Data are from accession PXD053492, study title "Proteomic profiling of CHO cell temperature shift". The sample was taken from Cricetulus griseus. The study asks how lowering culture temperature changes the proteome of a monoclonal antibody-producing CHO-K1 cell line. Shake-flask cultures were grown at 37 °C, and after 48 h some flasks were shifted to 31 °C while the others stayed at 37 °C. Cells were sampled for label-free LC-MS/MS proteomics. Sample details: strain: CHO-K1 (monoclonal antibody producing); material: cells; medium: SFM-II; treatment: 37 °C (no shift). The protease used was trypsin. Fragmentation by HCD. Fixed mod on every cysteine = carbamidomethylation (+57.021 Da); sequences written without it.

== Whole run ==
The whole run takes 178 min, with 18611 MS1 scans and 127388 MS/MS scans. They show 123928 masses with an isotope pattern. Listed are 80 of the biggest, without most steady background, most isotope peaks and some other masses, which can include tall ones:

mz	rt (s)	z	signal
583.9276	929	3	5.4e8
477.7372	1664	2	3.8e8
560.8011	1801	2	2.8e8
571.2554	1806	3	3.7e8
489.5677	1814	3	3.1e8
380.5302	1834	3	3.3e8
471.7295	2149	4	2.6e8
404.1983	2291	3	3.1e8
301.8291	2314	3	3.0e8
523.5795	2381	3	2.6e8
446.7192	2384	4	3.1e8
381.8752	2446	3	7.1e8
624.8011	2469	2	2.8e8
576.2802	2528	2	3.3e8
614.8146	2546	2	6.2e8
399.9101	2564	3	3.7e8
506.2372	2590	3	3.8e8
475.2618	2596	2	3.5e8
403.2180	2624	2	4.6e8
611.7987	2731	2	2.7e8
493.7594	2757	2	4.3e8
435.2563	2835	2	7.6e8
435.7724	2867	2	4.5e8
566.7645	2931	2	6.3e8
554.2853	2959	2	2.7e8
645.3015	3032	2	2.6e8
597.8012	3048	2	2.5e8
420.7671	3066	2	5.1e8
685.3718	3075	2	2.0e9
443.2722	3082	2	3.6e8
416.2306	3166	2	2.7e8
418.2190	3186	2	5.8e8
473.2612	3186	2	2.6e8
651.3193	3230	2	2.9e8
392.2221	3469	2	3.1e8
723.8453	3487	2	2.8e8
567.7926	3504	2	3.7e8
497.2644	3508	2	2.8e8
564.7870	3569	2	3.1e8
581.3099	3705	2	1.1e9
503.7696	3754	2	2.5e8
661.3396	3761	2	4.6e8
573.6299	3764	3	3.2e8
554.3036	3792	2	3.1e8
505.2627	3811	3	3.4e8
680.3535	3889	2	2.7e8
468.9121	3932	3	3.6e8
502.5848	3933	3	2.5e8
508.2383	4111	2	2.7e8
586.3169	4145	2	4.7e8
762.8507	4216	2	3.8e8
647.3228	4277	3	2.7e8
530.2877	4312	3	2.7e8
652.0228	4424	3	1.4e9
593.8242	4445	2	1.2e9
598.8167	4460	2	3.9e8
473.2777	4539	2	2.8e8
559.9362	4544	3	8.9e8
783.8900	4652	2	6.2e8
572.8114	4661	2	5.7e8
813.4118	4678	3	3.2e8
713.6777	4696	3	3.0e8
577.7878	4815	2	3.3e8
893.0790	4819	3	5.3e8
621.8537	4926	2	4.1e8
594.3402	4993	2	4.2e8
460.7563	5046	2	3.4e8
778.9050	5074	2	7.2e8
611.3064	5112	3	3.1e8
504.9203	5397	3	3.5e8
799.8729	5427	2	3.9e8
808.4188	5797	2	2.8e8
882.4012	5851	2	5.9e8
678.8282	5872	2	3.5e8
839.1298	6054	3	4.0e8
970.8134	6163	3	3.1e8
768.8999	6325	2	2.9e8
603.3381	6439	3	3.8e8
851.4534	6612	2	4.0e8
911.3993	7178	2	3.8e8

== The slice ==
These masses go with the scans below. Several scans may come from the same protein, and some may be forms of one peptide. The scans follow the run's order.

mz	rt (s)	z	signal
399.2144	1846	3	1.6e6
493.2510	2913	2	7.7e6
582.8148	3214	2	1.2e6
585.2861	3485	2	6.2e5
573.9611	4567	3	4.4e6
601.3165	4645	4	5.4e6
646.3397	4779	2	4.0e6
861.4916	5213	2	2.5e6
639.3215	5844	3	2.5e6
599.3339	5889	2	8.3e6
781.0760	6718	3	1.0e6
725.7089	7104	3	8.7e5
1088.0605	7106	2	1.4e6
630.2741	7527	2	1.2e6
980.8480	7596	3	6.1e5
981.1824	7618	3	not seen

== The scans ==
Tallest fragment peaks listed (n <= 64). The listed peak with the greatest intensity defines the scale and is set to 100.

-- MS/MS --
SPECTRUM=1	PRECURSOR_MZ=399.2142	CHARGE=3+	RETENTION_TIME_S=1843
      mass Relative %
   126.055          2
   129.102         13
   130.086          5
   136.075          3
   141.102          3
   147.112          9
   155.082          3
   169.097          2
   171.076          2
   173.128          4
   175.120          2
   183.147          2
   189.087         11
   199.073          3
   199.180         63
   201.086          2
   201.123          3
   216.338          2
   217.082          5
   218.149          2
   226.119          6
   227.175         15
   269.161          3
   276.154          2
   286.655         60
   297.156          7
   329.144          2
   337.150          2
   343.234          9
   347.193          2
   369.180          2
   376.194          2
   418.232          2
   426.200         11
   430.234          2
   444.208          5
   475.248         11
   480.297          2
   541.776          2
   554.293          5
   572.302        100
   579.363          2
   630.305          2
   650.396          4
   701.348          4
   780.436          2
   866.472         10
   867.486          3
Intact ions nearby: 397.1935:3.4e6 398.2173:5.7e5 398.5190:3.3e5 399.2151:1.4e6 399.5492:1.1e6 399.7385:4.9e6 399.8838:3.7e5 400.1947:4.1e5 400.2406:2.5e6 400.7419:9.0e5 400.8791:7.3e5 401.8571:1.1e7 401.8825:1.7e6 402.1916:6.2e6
Sequences that fit:
1) ISESEAVHPVK (90%)
Source protein: Malonyl-CoA decarboxylase, mitochondrial (Mlycd, A0A3L7HTW1)
Peak annotations:
y1-H2O: 129.102
y1-NH3: 130.086
y1: 147.112
a2: 173.128
b2: 201.123
y3: 343.234
y4: 480.297
y10^2: 541.776
y5: 579.363
y6: 650.396
y8: 866.472

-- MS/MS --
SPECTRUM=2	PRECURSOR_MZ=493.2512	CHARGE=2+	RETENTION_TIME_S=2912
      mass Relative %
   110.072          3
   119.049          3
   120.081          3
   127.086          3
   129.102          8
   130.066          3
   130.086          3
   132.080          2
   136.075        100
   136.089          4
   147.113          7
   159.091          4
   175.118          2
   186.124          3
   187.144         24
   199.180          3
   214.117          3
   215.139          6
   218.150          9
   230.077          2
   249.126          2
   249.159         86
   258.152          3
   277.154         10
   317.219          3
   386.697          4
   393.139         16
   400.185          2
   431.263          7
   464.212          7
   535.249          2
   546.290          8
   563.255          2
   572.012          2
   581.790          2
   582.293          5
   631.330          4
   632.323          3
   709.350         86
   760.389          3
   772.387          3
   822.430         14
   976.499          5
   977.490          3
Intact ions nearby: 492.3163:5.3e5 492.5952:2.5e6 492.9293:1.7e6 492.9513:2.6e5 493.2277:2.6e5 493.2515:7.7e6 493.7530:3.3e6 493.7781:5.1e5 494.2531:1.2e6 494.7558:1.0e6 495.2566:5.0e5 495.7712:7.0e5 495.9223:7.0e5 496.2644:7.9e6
Sequences that fit:
1) YIYDNVAK (99%)
Source protein: Reticulocalbin-1 (Rcn1, A0A9J7JZG4)
Peak annotations:
y1-H2O: 129.102
y1-NH3: 130.086
imm(Y): 136.075
y1: 147.113
internal NV-CO: 186.124
internal NV: 214.117
y2: 218.150
internal DN: 230.077
a2: 249.159
b2: 277.154
y3: 317.219
internal YDN: 393.139
internal DNVA: 400.185
y4: 431.263
y5: 546.290
y6: 709.350
y7: 822.430

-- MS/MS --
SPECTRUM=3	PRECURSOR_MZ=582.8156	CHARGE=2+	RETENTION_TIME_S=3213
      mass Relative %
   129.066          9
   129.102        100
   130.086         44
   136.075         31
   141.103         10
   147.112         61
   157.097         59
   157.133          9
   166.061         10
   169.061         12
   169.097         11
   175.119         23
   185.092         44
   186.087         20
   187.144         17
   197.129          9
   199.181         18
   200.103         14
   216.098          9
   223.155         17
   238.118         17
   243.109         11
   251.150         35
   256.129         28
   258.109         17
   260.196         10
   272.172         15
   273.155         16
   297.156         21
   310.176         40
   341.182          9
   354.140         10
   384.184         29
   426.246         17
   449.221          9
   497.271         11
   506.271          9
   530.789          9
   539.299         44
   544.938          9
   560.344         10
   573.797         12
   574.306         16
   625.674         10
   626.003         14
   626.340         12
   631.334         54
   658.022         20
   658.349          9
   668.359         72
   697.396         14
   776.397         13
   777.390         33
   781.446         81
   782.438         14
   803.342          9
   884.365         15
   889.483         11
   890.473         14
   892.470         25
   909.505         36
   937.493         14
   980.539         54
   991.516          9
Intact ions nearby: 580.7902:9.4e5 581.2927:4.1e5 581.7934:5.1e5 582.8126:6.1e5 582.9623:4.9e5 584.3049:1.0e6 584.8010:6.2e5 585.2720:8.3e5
Sequences that fit:
1) SPAQLGSTIYK (99%)
Source protein: Succinate--CoA ligase [ADP/GDP-forming] subunit alpha, mitochondrial (Suclg1, A0A8C2LLF2)
Peak annotations:
y1-H2O: 129.102
y1-NH3: 130.086
imm(Y): 136.075
internal PA-CO: 141.103
y1: 147.112
a2: 157.097
internal PA: 169.097
b2: 185.092
internal AQ: 200.103
b3-H2O: 238.118
b3: 256.129
internal PAQ: 297.156
y2: 310.176
b4: 384.184
b5: 497.271
y10-NH3^2: 530.789
y10^2: 539.299
parent-NH3^2: 574.306
y6: 668.359
y7: 781.446
y8-NH3: 892.470
y8: 909.505
y9: 980.539

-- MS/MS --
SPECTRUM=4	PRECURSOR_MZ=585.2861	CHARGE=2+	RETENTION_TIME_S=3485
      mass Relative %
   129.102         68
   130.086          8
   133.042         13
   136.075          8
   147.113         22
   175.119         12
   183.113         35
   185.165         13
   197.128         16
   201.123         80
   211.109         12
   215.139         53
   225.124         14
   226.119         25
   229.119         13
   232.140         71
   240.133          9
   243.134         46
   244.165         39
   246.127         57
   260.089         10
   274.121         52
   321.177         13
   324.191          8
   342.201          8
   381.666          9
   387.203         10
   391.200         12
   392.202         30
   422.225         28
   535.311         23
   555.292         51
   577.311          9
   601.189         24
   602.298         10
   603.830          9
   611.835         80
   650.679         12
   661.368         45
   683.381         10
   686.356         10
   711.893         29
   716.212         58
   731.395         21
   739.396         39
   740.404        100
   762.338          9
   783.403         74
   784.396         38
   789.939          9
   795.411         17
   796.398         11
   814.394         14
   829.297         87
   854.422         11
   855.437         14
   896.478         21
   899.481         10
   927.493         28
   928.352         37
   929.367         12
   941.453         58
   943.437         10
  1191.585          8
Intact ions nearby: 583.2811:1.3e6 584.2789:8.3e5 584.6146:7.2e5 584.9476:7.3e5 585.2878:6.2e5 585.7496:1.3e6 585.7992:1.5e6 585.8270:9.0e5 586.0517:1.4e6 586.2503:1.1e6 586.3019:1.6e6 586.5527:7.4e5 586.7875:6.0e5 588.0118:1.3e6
Sequences that fit:
1) EVSDGFLTSSK (99%)
Source protein: Perilipin (Plin2, G3IKA3)
Peak annotations:
y1-H2O: 129.102
y1-NH3: 130.086
y1: 147.113
a2: 201.123
b2-H2O: 211.109
b2: 229.119
y3: 321.177
y4: 422.225
y5: 535.311
y7: 739.396
y8: 854.422
y9: 941.453

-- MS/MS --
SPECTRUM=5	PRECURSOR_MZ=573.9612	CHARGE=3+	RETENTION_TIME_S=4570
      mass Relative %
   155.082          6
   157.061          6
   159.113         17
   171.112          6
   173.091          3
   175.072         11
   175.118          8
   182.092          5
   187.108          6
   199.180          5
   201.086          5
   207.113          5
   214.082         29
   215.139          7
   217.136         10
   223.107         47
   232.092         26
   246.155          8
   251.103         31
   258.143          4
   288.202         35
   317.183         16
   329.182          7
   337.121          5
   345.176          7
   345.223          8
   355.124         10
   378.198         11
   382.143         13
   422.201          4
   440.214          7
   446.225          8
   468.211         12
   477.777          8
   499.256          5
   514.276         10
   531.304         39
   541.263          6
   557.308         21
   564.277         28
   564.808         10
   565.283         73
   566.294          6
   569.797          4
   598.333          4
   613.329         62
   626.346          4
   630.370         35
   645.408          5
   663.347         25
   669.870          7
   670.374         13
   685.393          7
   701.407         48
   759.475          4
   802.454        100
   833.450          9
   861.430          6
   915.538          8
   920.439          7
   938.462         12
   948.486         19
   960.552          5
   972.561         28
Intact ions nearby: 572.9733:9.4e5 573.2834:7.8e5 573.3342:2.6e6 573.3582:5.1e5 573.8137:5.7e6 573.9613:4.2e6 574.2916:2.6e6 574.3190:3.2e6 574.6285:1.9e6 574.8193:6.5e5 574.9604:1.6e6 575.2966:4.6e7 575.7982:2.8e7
Sequences that fit:
1) SYMIPTNDLKPGDLR (99%)
Source protein: Cytochrome c oxidase subunit 2 (COX2, Q8WBA9)
Peak annotations:
y1: 175.118
a2: 223.107
b2: 251.103
y2: 288.202
b3: 382.143
y9^2: 514.276
internal PTNDL: 541.263
y5: 557.308
y10^2: 564.808
y11^2: 613.329
y12^2: 669.870
y6: 685.393

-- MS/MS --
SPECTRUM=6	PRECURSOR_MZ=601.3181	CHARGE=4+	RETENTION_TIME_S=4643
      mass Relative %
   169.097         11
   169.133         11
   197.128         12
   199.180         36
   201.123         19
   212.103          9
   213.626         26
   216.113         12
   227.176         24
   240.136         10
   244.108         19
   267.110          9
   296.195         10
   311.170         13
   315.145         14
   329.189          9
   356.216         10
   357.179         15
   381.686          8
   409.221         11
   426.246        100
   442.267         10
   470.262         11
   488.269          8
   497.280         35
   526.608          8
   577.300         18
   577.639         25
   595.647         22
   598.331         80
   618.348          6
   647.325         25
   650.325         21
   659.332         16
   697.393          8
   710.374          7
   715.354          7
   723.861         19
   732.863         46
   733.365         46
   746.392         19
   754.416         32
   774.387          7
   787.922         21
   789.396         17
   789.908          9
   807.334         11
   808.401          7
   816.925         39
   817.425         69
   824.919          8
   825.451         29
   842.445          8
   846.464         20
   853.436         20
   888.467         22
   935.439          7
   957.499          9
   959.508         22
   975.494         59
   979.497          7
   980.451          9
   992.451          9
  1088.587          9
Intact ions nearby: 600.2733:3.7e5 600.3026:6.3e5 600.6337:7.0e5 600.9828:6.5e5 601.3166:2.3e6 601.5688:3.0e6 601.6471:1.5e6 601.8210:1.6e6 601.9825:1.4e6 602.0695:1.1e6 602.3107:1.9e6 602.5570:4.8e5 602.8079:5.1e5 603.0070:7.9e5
Sequences that fit:
1) EHNSGPNAKPVVSFIAGVTAPPGR (99%)
Source protein: Succinate--CoA ligase [ADP/GDP-forming] subunit alpha, mitochondrial (Suclg1, A0A8C2LLF2)
Peak annotations:
internal AP: 169.097
internal PV-CO: 169.133
internal PV: 197.128
internal VT: 201.123
internal PN: 212.103
y4^2: 213.626
b2: 267.110
internal PVV: 296.195
y3: 329.189
y4-NH3: 409.221
y4: 426.246
y5: 497.280
b15^3: 526.608
y6: 598.331
b13-H2O^2: 650.325
b13^2: 659.332
y7: 697.393
b14-H2O^2: 723.861
b14^2: 732.863
b14^2 13C: 733.365
y8: 754.416
b15^2: 789.396
b8: 807.334
b16^2: 824.919
y9: 825.451
b17^2: 853.436
b9: 935.439
Likely also present: GWAAAVNFNPR, charge 2, m/z 601.80; its peaks: b2 244.108, b3 315.145, y5 647.325, y6 746.392, y7 817.425, y8 888.467, y9 959.508

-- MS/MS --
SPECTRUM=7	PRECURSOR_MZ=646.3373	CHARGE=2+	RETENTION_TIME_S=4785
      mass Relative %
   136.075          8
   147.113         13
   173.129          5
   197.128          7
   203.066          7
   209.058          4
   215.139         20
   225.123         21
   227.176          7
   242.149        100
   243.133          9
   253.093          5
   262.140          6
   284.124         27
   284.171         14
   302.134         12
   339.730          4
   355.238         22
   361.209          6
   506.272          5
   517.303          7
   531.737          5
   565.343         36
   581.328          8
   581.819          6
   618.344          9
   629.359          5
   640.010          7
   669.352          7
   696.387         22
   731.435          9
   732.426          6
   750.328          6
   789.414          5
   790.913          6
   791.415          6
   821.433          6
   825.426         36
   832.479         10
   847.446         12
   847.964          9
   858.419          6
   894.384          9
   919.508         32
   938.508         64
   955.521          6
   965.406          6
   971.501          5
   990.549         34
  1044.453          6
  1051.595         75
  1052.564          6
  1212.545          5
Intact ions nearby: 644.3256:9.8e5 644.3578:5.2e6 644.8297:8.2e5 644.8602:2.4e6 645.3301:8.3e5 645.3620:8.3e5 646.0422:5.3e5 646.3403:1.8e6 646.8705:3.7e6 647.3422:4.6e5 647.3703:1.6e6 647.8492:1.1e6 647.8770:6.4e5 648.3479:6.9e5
Sequences that fit:
1) DSVASTITGVVDK (99%)
Source protein: Perilipin (Plin2, G3IKA3)
Peak annotations:
y1: 147.113
b2: 203.066
y2: 262.140
b3-H2O: 284.124
b3: 302.134
y3: 361.209
y5: 517.303
y6: 618.344
y7: 731.435
y8: 832.479
y9: 919.508
y10: 990.549
Likely also present: LQILEMPLAHK, charge 2, m/z 646.87; its peaks: b2 242.149, y2 284.171, y5 565.343, y6 696.387, y7 825.426, y9 1051.595

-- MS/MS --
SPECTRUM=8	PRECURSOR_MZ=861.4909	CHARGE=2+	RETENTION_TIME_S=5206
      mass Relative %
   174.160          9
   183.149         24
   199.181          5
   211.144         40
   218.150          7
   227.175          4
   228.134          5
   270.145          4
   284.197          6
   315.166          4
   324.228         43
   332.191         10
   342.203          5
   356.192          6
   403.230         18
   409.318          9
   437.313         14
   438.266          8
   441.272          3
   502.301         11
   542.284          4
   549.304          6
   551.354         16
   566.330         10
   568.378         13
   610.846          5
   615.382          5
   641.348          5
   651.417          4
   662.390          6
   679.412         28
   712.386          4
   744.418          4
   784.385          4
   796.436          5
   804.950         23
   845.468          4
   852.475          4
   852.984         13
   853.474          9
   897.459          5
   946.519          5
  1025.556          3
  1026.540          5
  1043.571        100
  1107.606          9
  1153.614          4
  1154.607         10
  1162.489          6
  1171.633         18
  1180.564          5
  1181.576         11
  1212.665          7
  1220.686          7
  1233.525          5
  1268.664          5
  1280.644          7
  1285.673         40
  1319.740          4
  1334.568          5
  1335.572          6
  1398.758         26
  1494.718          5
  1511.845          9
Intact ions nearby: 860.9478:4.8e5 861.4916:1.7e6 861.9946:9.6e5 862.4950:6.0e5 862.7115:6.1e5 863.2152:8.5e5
Sequences that fit:
1) LPILNQPTTEIVANAK (99%)
Source protein: Perilipin (Plin2, G3IKA3)
Peak annotations:
a2: 183.149
internal IL-CO: 199.181
b2: 211.144
y2: 218.150
internal IL: 227.175
internal LN: 228.134
internal IVA: 284.197
y3-NH3: 315.166
b3: 324.228
y3: 332.191
internal EIV: 342.203
internal LNQ: 356.192
y4: 403.230
a4: 409.318
b4: 437.313
y5: 502.301
internal PTTEI: 542.284
b5: 551.354
internal PILNQ: 566.330
y6: 615.382
internal PTTEIV: 641.348
a6: 651.417
b6-NH3: 662.390
b6: 679.412
y7: 744.418
y15-NH3^2: 796.436
y15^2: 804.950
y8: 845.468
parent-NH3^2: 852.984
y9: 946.519
y10-H2O: 1025.556
y10-NH3: 1026.540
y10: 1043.571
b10: 1107.606
y11-H2O: 1153.614
y11-NH3: 1154.607
y11: 1171.633
b11: 1220.686
y12: 1285.673
y13: 1398.758
y14: 1511.845

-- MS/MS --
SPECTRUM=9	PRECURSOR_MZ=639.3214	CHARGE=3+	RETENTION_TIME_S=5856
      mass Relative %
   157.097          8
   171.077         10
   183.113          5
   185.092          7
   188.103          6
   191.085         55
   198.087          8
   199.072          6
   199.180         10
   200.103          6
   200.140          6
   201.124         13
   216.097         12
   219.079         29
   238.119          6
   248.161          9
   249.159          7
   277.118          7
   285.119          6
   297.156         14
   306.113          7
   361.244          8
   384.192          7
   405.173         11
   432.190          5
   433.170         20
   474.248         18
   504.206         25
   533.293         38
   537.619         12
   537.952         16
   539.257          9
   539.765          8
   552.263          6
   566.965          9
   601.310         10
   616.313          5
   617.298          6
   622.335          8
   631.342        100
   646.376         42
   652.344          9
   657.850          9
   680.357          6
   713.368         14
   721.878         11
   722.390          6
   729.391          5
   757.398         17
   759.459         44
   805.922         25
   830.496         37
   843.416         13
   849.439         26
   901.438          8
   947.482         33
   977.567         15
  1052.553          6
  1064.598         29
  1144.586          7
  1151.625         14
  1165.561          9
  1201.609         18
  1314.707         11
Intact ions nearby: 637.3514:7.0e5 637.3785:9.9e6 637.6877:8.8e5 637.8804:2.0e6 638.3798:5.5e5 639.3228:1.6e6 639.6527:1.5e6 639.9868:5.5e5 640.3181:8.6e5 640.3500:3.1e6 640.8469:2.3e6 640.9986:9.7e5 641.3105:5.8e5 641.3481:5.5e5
Sequences that fit:
1) SMSPAQLGSTIYKEFEK (99%)
Source protein: Succinate--CoA ligase [ADP/GDP-forming] subunit alpha, mitochondrial (Suclg1, A0A8C2LLF2)
Peak annotations:
a2: 191.085
b2: 219.079
internal PAQ: 297.156
b3: 306.113
y14^3: 537.619
y14^3 13C: 537.952
y4: 552.263
y10^2: 601.310
y11^2: 657.850
y5: 680.357
y12-NH3^2: 713.368
y12^2: 721.878
y13^2: 757.398
y14^2: 805.922
y6: 843.416
y15^2: 849.439
y9: 1144.586
y10: 1201.609

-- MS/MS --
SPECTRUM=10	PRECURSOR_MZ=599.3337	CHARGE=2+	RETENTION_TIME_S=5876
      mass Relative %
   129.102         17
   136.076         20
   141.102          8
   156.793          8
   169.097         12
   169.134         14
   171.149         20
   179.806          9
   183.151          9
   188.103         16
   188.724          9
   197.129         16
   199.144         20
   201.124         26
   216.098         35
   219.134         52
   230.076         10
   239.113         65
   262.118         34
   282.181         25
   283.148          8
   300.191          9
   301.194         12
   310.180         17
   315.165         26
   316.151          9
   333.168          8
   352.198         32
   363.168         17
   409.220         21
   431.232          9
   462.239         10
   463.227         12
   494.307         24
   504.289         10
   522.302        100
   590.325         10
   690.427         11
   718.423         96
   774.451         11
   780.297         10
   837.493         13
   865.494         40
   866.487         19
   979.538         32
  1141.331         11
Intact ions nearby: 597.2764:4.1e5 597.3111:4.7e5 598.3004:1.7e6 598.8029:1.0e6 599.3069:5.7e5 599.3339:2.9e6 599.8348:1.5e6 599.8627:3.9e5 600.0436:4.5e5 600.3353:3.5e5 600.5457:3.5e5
Sequences that fit:
1) THLGLPVFNTV (99%)
Source protein: Succinate--CoA ligase [ADP/GDP-forming] subunit alpha, mitochondrial (Suclg1, A0A8C2LLF2)
Peak annotations:
internal PV-CO: 169.134
internal NT-CO: 188.103
internal PV: 197.129
y2-H2O: 201.124
internal NT: 216.098
y2: 219.134
b2: 239.113
internal FN: 262.118
b6^2: 310.180
y3-H2O: 315.165
y3-NH3: 316.151
b3: 352.198
internal FNT: 363.168
b4: 409.220
y4-H2O: 462.239
a5: 494.307
b5-H2O: 504.289
b5: 522.302
parent-H2O^2: 590.325
a7: 690.427
b7: 718.423
a8: 837.493
b8: 865.494
b9: 979.538

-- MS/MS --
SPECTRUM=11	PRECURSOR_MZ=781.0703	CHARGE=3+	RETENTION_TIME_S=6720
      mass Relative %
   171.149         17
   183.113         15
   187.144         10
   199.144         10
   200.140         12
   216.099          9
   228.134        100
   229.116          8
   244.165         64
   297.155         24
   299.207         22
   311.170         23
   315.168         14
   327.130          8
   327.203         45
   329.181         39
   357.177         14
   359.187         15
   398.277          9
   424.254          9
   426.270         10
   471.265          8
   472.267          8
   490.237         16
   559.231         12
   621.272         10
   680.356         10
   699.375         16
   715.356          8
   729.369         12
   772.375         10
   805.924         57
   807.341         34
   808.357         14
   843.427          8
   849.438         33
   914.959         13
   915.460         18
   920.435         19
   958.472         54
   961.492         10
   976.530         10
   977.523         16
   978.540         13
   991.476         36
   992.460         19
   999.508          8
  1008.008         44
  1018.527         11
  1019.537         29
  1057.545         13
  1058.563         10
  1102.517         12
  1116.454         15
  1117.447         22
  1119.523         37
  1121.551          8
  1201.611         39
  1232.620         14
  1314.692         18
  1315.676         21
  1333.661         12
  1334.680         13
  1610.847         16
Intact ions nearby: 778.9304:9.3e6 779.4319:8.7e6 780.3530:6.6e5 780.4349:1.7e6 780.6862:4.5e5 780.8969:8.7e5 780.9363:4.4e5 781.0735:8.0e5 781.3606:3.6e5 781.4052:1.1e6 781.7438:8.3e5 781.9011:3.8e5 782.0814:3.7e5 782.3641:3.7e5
Against scan 9, this peptide measures about 425.25 Da heavier. Recurring here: scan 9's y5, y6, y10, y14^2 and y15^2.
Sequences that fit:
1) AGVVVSMSPAQLGSTIYKEFEK (99%)
Source protein: Succinate--CoA ligase [ADP/GDP-forming] subunit alpha, mitochondrial (Suclg1, A0A8C2LLF2)
Peak annotations:
a3: 200.140
b3: 228.134
internal PAQ: 297.155
a4: 299.207
b4: 327.203
a5: 398.277
b5: 426.270
y5: 680.356
y14^2: 805.924
y6: 843.427
y15^2: 849.438
y16^2: 914.959
y16^2 13C: 915.460
y17^2: 958.472
y18-NH3^2: 999.508
y18^2: 1008.008
y8: 1057.545
y10: 1201.611
y11: 1314.692
y14: 1610.847

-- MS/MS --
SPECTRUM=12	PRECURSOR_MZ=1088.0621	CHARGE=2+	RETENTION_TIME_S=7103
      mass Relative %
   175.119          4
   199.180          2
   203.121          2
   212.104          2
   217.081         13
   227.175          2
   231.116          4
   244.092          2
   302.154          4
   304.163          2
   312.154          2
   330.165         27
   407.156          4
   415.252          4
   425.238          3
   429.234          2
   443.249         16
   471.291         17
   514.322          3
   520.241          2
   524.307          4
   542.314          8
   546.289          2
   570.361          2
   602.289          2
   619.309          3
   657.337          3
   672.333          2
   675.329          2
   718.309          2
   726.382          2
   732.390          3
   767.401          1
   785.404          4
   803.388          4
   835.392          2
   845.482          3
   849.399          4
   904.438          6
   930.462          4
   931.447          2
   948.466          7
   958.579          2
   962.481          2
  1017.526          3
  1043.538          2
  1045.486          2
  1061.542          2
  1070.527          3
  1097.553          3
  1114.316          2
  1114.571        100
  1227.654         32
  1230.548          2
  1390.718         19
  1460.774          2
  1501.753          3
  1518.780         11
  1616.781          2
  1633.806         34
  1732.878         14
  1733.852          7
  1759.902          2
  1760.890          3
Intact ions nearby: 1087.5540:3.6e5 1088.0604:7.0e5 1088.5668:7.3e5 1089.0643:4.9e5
Sequences that fit:
1) SELLVDQYLPLTQEELER (99%)
Source protein: Perilipin (Plin2, G3IKA3)
Peak annotations:
y1: 175.119
internal LL-CO: 199.180
b2: 217.081
internal LL: 227.175
internal DQ: 244.092
y2: 304.163
b3-H2O: 312.154
b3: 330.165
internal DQY: 407.156
a4: 415.252
b4-H2O: 425.238
b4: 443.249
a5: 514.322
internal DQYL: 520.241
b5-H2O: 524.307
b5: 542.314
y4: 546.289
b6: 657.337
y5: 675.329
b7: 785.404
y6: 803.388
y7: 904.438
b8-H2O: 930.462
b8-NH3: 931.447
b8: 948.466
y8: 1017.526
b9-H2O: 1043.538
b9: 1061.542
y9-NH3: 1097.553
y9: 1114.571
y10: 1227.654
y11: 1390.718
y12-NH3: 1501.753
y12: 1518.780
y13-NH3: 1616.781
y13: 1633.806
y14: 1732.878

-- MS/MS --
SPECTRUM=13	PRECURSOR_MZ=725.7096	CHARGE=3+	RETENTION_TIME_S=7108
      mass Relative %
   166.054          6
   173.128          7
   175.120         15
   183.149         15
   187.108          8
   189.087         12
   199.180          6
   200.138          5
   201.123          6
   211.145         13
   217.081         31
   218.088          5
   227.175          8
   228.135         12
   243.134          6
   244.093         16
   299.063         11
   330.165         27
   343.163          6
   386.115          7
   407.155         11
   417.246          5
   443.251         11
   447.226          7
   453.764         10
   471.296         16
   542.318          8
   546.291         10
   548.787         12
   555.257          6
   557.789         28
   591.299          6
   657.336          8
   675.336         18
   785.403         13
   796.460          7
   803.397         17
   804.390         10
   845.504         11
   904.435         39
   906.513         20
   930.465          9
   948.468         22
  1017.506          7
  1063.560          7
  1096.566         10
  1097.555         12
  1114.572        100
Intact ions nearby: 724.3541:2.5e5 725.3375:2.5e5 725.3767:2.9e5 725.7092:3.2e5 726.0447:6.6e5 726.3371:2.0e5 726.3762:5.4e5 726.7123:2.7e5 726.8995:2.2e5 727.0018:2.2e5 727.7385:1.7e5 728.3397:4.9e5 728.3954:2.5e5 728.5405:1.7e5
The same neutral mass as scan 12, in a different charge state and at about the same time. Shared peaks include that scan's b8, y1, y4, y5, y6, y7, y8 and y9.
Sequences that fit:
1) SELLVDQYLPLTQEELER (99%)
Source protein: Perilipin (Plin2, G3IKA3)
Peak annotations:
y1: 175.120
internal LP-CO: 183.149
a2: 189.087
internal LL-CO: 199.180
internal LP: 211.145
b2: 217.081
internal LL: 227.175
internal EL: 243.134
internal DQ: 244.093
b3: 330.165
internal VDQ: 343.163
internal DQY: 407.155
y3: 417.246
b4: 443.251
b5: 542.318
y4: 546.291
y9-H2O^2: 548.787
y9^2: 557.789
b6: 657.336
y5: 675.336
b7: 785.403
y6: 803.397
y7: 904.435
b8-H2O: 930.465
b8: 948.468
y8: 1017.506
y9-H2O: 1096.566
y9-NH3: 1097.555
y9: 1114.572

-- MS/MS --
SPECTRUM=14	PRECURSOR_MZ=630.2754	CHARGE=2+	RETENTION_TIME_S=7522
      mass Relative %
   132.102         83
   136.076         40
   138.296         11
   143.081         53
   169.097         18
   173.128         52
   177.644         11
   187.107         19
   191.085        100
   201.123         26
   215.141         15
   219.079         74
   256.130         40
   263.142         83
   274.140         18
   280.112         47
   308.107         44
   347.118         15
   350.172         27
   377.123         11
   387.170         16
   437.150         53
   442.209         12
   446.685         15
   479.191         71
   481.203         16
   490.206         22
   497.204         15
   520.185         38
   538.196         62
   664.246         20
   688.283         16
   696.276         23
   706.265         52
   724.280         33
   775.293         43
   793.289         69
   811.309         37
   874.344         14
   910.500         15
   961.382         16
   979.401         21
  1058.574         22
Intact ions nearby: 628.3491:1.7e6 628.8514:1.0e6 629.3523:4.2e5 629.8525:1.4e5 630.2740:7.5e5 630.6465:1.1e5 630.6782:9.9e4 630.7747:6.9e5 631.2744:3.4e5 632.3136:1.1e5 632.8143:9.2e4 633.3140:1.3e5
Sequences that fit:
1) CFETWSVSMI (99%)
Source protein: Cytochrome c oxidase subunit 2 (COX2, Q8WBA9)
Peak annotations:
y1: 132.102
internal SV-H2O: 169.097
internal SV: 187.107
internal SM-CO: 191.085
internal SM: 219.079
internal SVS-H2O: 256.130
y2: 263.142
internal SVS: 274.140
a2: 280.112
b2: 308.107
y3: 350.172
b3: 437.150
b4-H2O: 520.185
b4: 538.196
b5-H2O: 706.265
b5: 724.280
b6: 811.309
b8-H2O: 979.401

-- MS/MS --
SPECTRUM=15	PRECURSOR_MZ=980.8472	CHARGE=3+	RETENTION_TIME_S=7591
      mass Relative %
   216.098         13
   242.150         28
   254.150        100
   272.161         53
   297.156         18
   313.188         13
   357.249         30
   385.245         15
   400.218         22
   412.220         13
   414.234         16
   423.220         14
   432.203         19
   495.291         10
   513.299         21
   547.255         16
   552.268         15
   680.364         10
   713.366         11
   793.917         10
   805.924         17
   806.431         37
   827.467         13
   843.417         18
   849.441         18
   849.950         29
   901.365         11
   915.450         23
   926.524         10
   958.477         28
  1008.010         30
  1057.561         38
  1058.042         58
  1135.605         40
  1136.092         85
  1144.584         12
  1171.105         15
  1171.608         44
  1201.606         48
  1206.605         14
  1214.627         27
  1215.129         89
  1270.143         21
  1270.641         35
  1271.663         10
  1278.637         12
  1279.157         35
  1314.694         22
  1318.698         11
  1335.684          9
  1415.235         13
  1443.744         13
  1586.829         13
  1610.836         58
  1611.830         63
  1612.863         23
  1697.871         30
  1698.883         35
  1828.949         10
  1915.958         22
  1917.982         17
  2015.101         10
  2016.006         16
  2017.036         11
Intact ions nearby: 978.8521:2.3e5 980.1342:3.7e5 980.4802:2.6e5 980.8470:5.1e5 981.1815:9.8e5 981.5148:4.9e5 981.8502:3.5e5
Compared with scan 11, this peptide measures about 599.33 Da heavier. The peaks in common include that scan's y8, y10, y11, y14, y14^2, y15^2, y17^2 and y18^2. Moved by the same mass, divided by the ion's charge: that scan's b3 to 827.467 (b9 here), b4 to 926.524 (b10 here), y16^2 to 1214.627 (y23^2 here).
Sequences that fit:
1) ISALQSAGVVVSMSPAQLGSTIYKEFEK (99%)
Source protein: Succinate--CoA ligase [ADP/GDP-forming] subunit alpha, mitochondrial (Suclg1, A0A8C2LLF2)
Peak annotations:
internal QS: 216.098
internal LQ: 242.150
b3-H2O: 254.150
b3: 272.161
internal PAQ: 297.156
internal ALQ: 313.188
a4: 357.249
b4: 385.245
internal SALQ: 400.218
y3: 423.220
b5-H2O: 495.291
b5: 513.299
y4: 552.268
y5: 680.364
y12-NH3^2: 713.366
y14^2: 805.924
b9: 827.467
y6: 843.417
y15^2: 849.441
y15^2 13C: 849.950
b10: 926.524
y17^2: 958.477
y18^2: 1008.010
y8: 1057.561
y21^2: 1135.605
y9: 1144.584
y22^2: 1171.105
y10: 1201.606
y23^2: 1214.627
y24-NH3^2: 1270.143
y24-NH3^2 13C: 1270.641
y24^2: 1278.637
y11: 1314.694
y14: 1610.836
y14 13C: 1611.830
y15: 1697.871
y15 13C: 1698.883
y16: 1828.949
y17: 1915.958

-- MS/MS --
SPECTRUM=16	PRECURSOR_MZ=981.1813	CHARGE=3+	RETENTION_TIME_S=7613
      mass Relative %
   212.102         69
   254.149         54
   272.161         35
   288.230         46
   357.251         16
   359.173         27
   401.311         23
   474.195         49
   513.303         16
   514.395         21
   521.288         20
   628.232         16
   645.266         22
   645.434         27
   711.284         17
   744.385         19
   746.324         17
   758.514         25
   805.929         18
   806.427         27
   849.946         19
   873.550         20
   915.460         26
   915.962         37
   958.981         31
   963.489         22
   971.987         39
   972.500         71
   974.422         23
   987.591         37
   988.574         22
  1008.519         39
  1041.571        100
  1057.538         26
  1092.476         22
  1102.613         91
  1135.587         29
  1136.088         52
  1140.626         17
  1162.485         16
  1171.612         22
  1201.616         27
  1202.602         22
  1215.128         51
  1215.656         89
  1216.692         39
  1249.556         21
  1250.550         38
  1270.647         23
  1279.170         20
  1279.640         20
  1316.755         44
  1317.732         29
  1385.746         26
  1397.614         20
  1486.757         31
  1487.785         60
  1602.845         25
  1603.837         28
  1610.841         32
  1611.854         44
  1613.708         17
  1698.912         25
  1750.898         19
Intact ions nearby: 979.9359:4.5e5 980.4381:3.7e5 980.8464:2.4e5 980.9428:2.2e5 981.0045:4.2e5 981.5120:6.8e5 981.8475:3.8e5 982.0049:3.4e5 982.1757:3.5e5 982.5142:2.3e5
Compared with scan 15, the neutral mass is about 1.00 Da heavier. Recurring here: that scan's b3, b5, y8 and y10. Shifted by that mass, divided by the ion's charge: that scan's y14 to 1611.854, y14^2 to 806.427, y15^2 to 849.946, y17^2 to 958.981, y18^2 to 1008.519.
Sequences that fit:
1) ISALQSAGVVVSMSPAQ[Deamidated]LGSTIYKEFEK (75%)
2) other (25%)
Source protein: Succinate--CoA ligase [ADP/GDP-forming] subunit alpha, mitochondrial (Suclg1, A0A8C2LLF2), if the peptide is right
Peak annotations:
b3-H2O: 254.149
b3: 272.161
b5: 513.303
y14^2: 806.427
y15^2: 849.946
y16^2: 915.460
y16^2 13C: 915.962
y17^2: 958.981
y18^2: 1008.519
y8: 1057.538
y21^2: 1136.088
y22^2: 1171.612
y10: 1201.616
y23^2: 1215.128
y24-NH3^2: 1270.647
y24^2: 1279.170
b17-NH3: 1610.841
y14: 1611.854

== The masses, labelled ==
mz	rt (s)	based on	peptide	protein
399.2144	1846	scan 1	ISESEAVHPVK	Mlycd
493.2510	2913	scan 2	YIYDNVAK	Rcn1
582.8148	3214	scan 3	SPAQLGSTIYK	Suclg1
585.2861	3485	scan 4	EVSDGFLTSSK	Plin2
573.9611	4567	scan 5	SYMIPTNDLKPGDLR	COX2
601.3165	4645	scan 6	EHNSGPNAKPVVSFIAGVTAPPGR	Suclg1
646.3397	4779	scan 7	DSVASTITGVVDK	Plin2
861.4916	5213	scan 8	LPILNQPTTEIVANAK	Plin2
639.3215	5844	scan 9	SMSPAQLGSTIYKEFEK	Suclg1
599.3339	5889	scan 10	THLGLPVFNTV	Suclg1
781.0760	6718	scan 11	AGVVVSMSPAQLGSTIYKEFEK	Suclg1
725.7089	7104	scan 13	SELLVDQYLPLTQEELER	Plin2
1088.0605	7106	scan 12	SELLVDQYLPLTQEELER	Plin2
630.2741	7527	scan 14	CFETWSVSMI	COX2
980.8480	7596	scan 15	ISALQSAGVVVSMSPAQLGSTIYKEFEK	Suclg1
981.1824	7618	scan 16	ISALQSAGVVVSMSPAQ[Deamidated]LGSTIYKEFEK (uncertain)	Suclg1, if the peptide is right

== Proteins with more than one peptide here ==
- Scans 3, 6, 9, 10, 11 and 15: 6 peptides of Succinate--CoA ligase [ADP/GDP-forming] subunit alpha, mitochondrial (Suclg1, A0A8C2LLF2). These scans cover residues 94-104, 272-295 and 315-342 of its 346 residues. Scan 16 may belong here too.
- Scans 4, 7, 8, 12 and 13: 4 peptides of Perilipin (Plin2, G3IKA3). These scans cover residues 94-109, 128-140, 183-200 and 365-375 of its 432 residues.
- Scans 5 and 14: 2 peptides of Cytochrome c oxidase subunit 2 (COX2, Q8WBA9). These scans cover residues 120-134 and 218-227 of its 227 residues.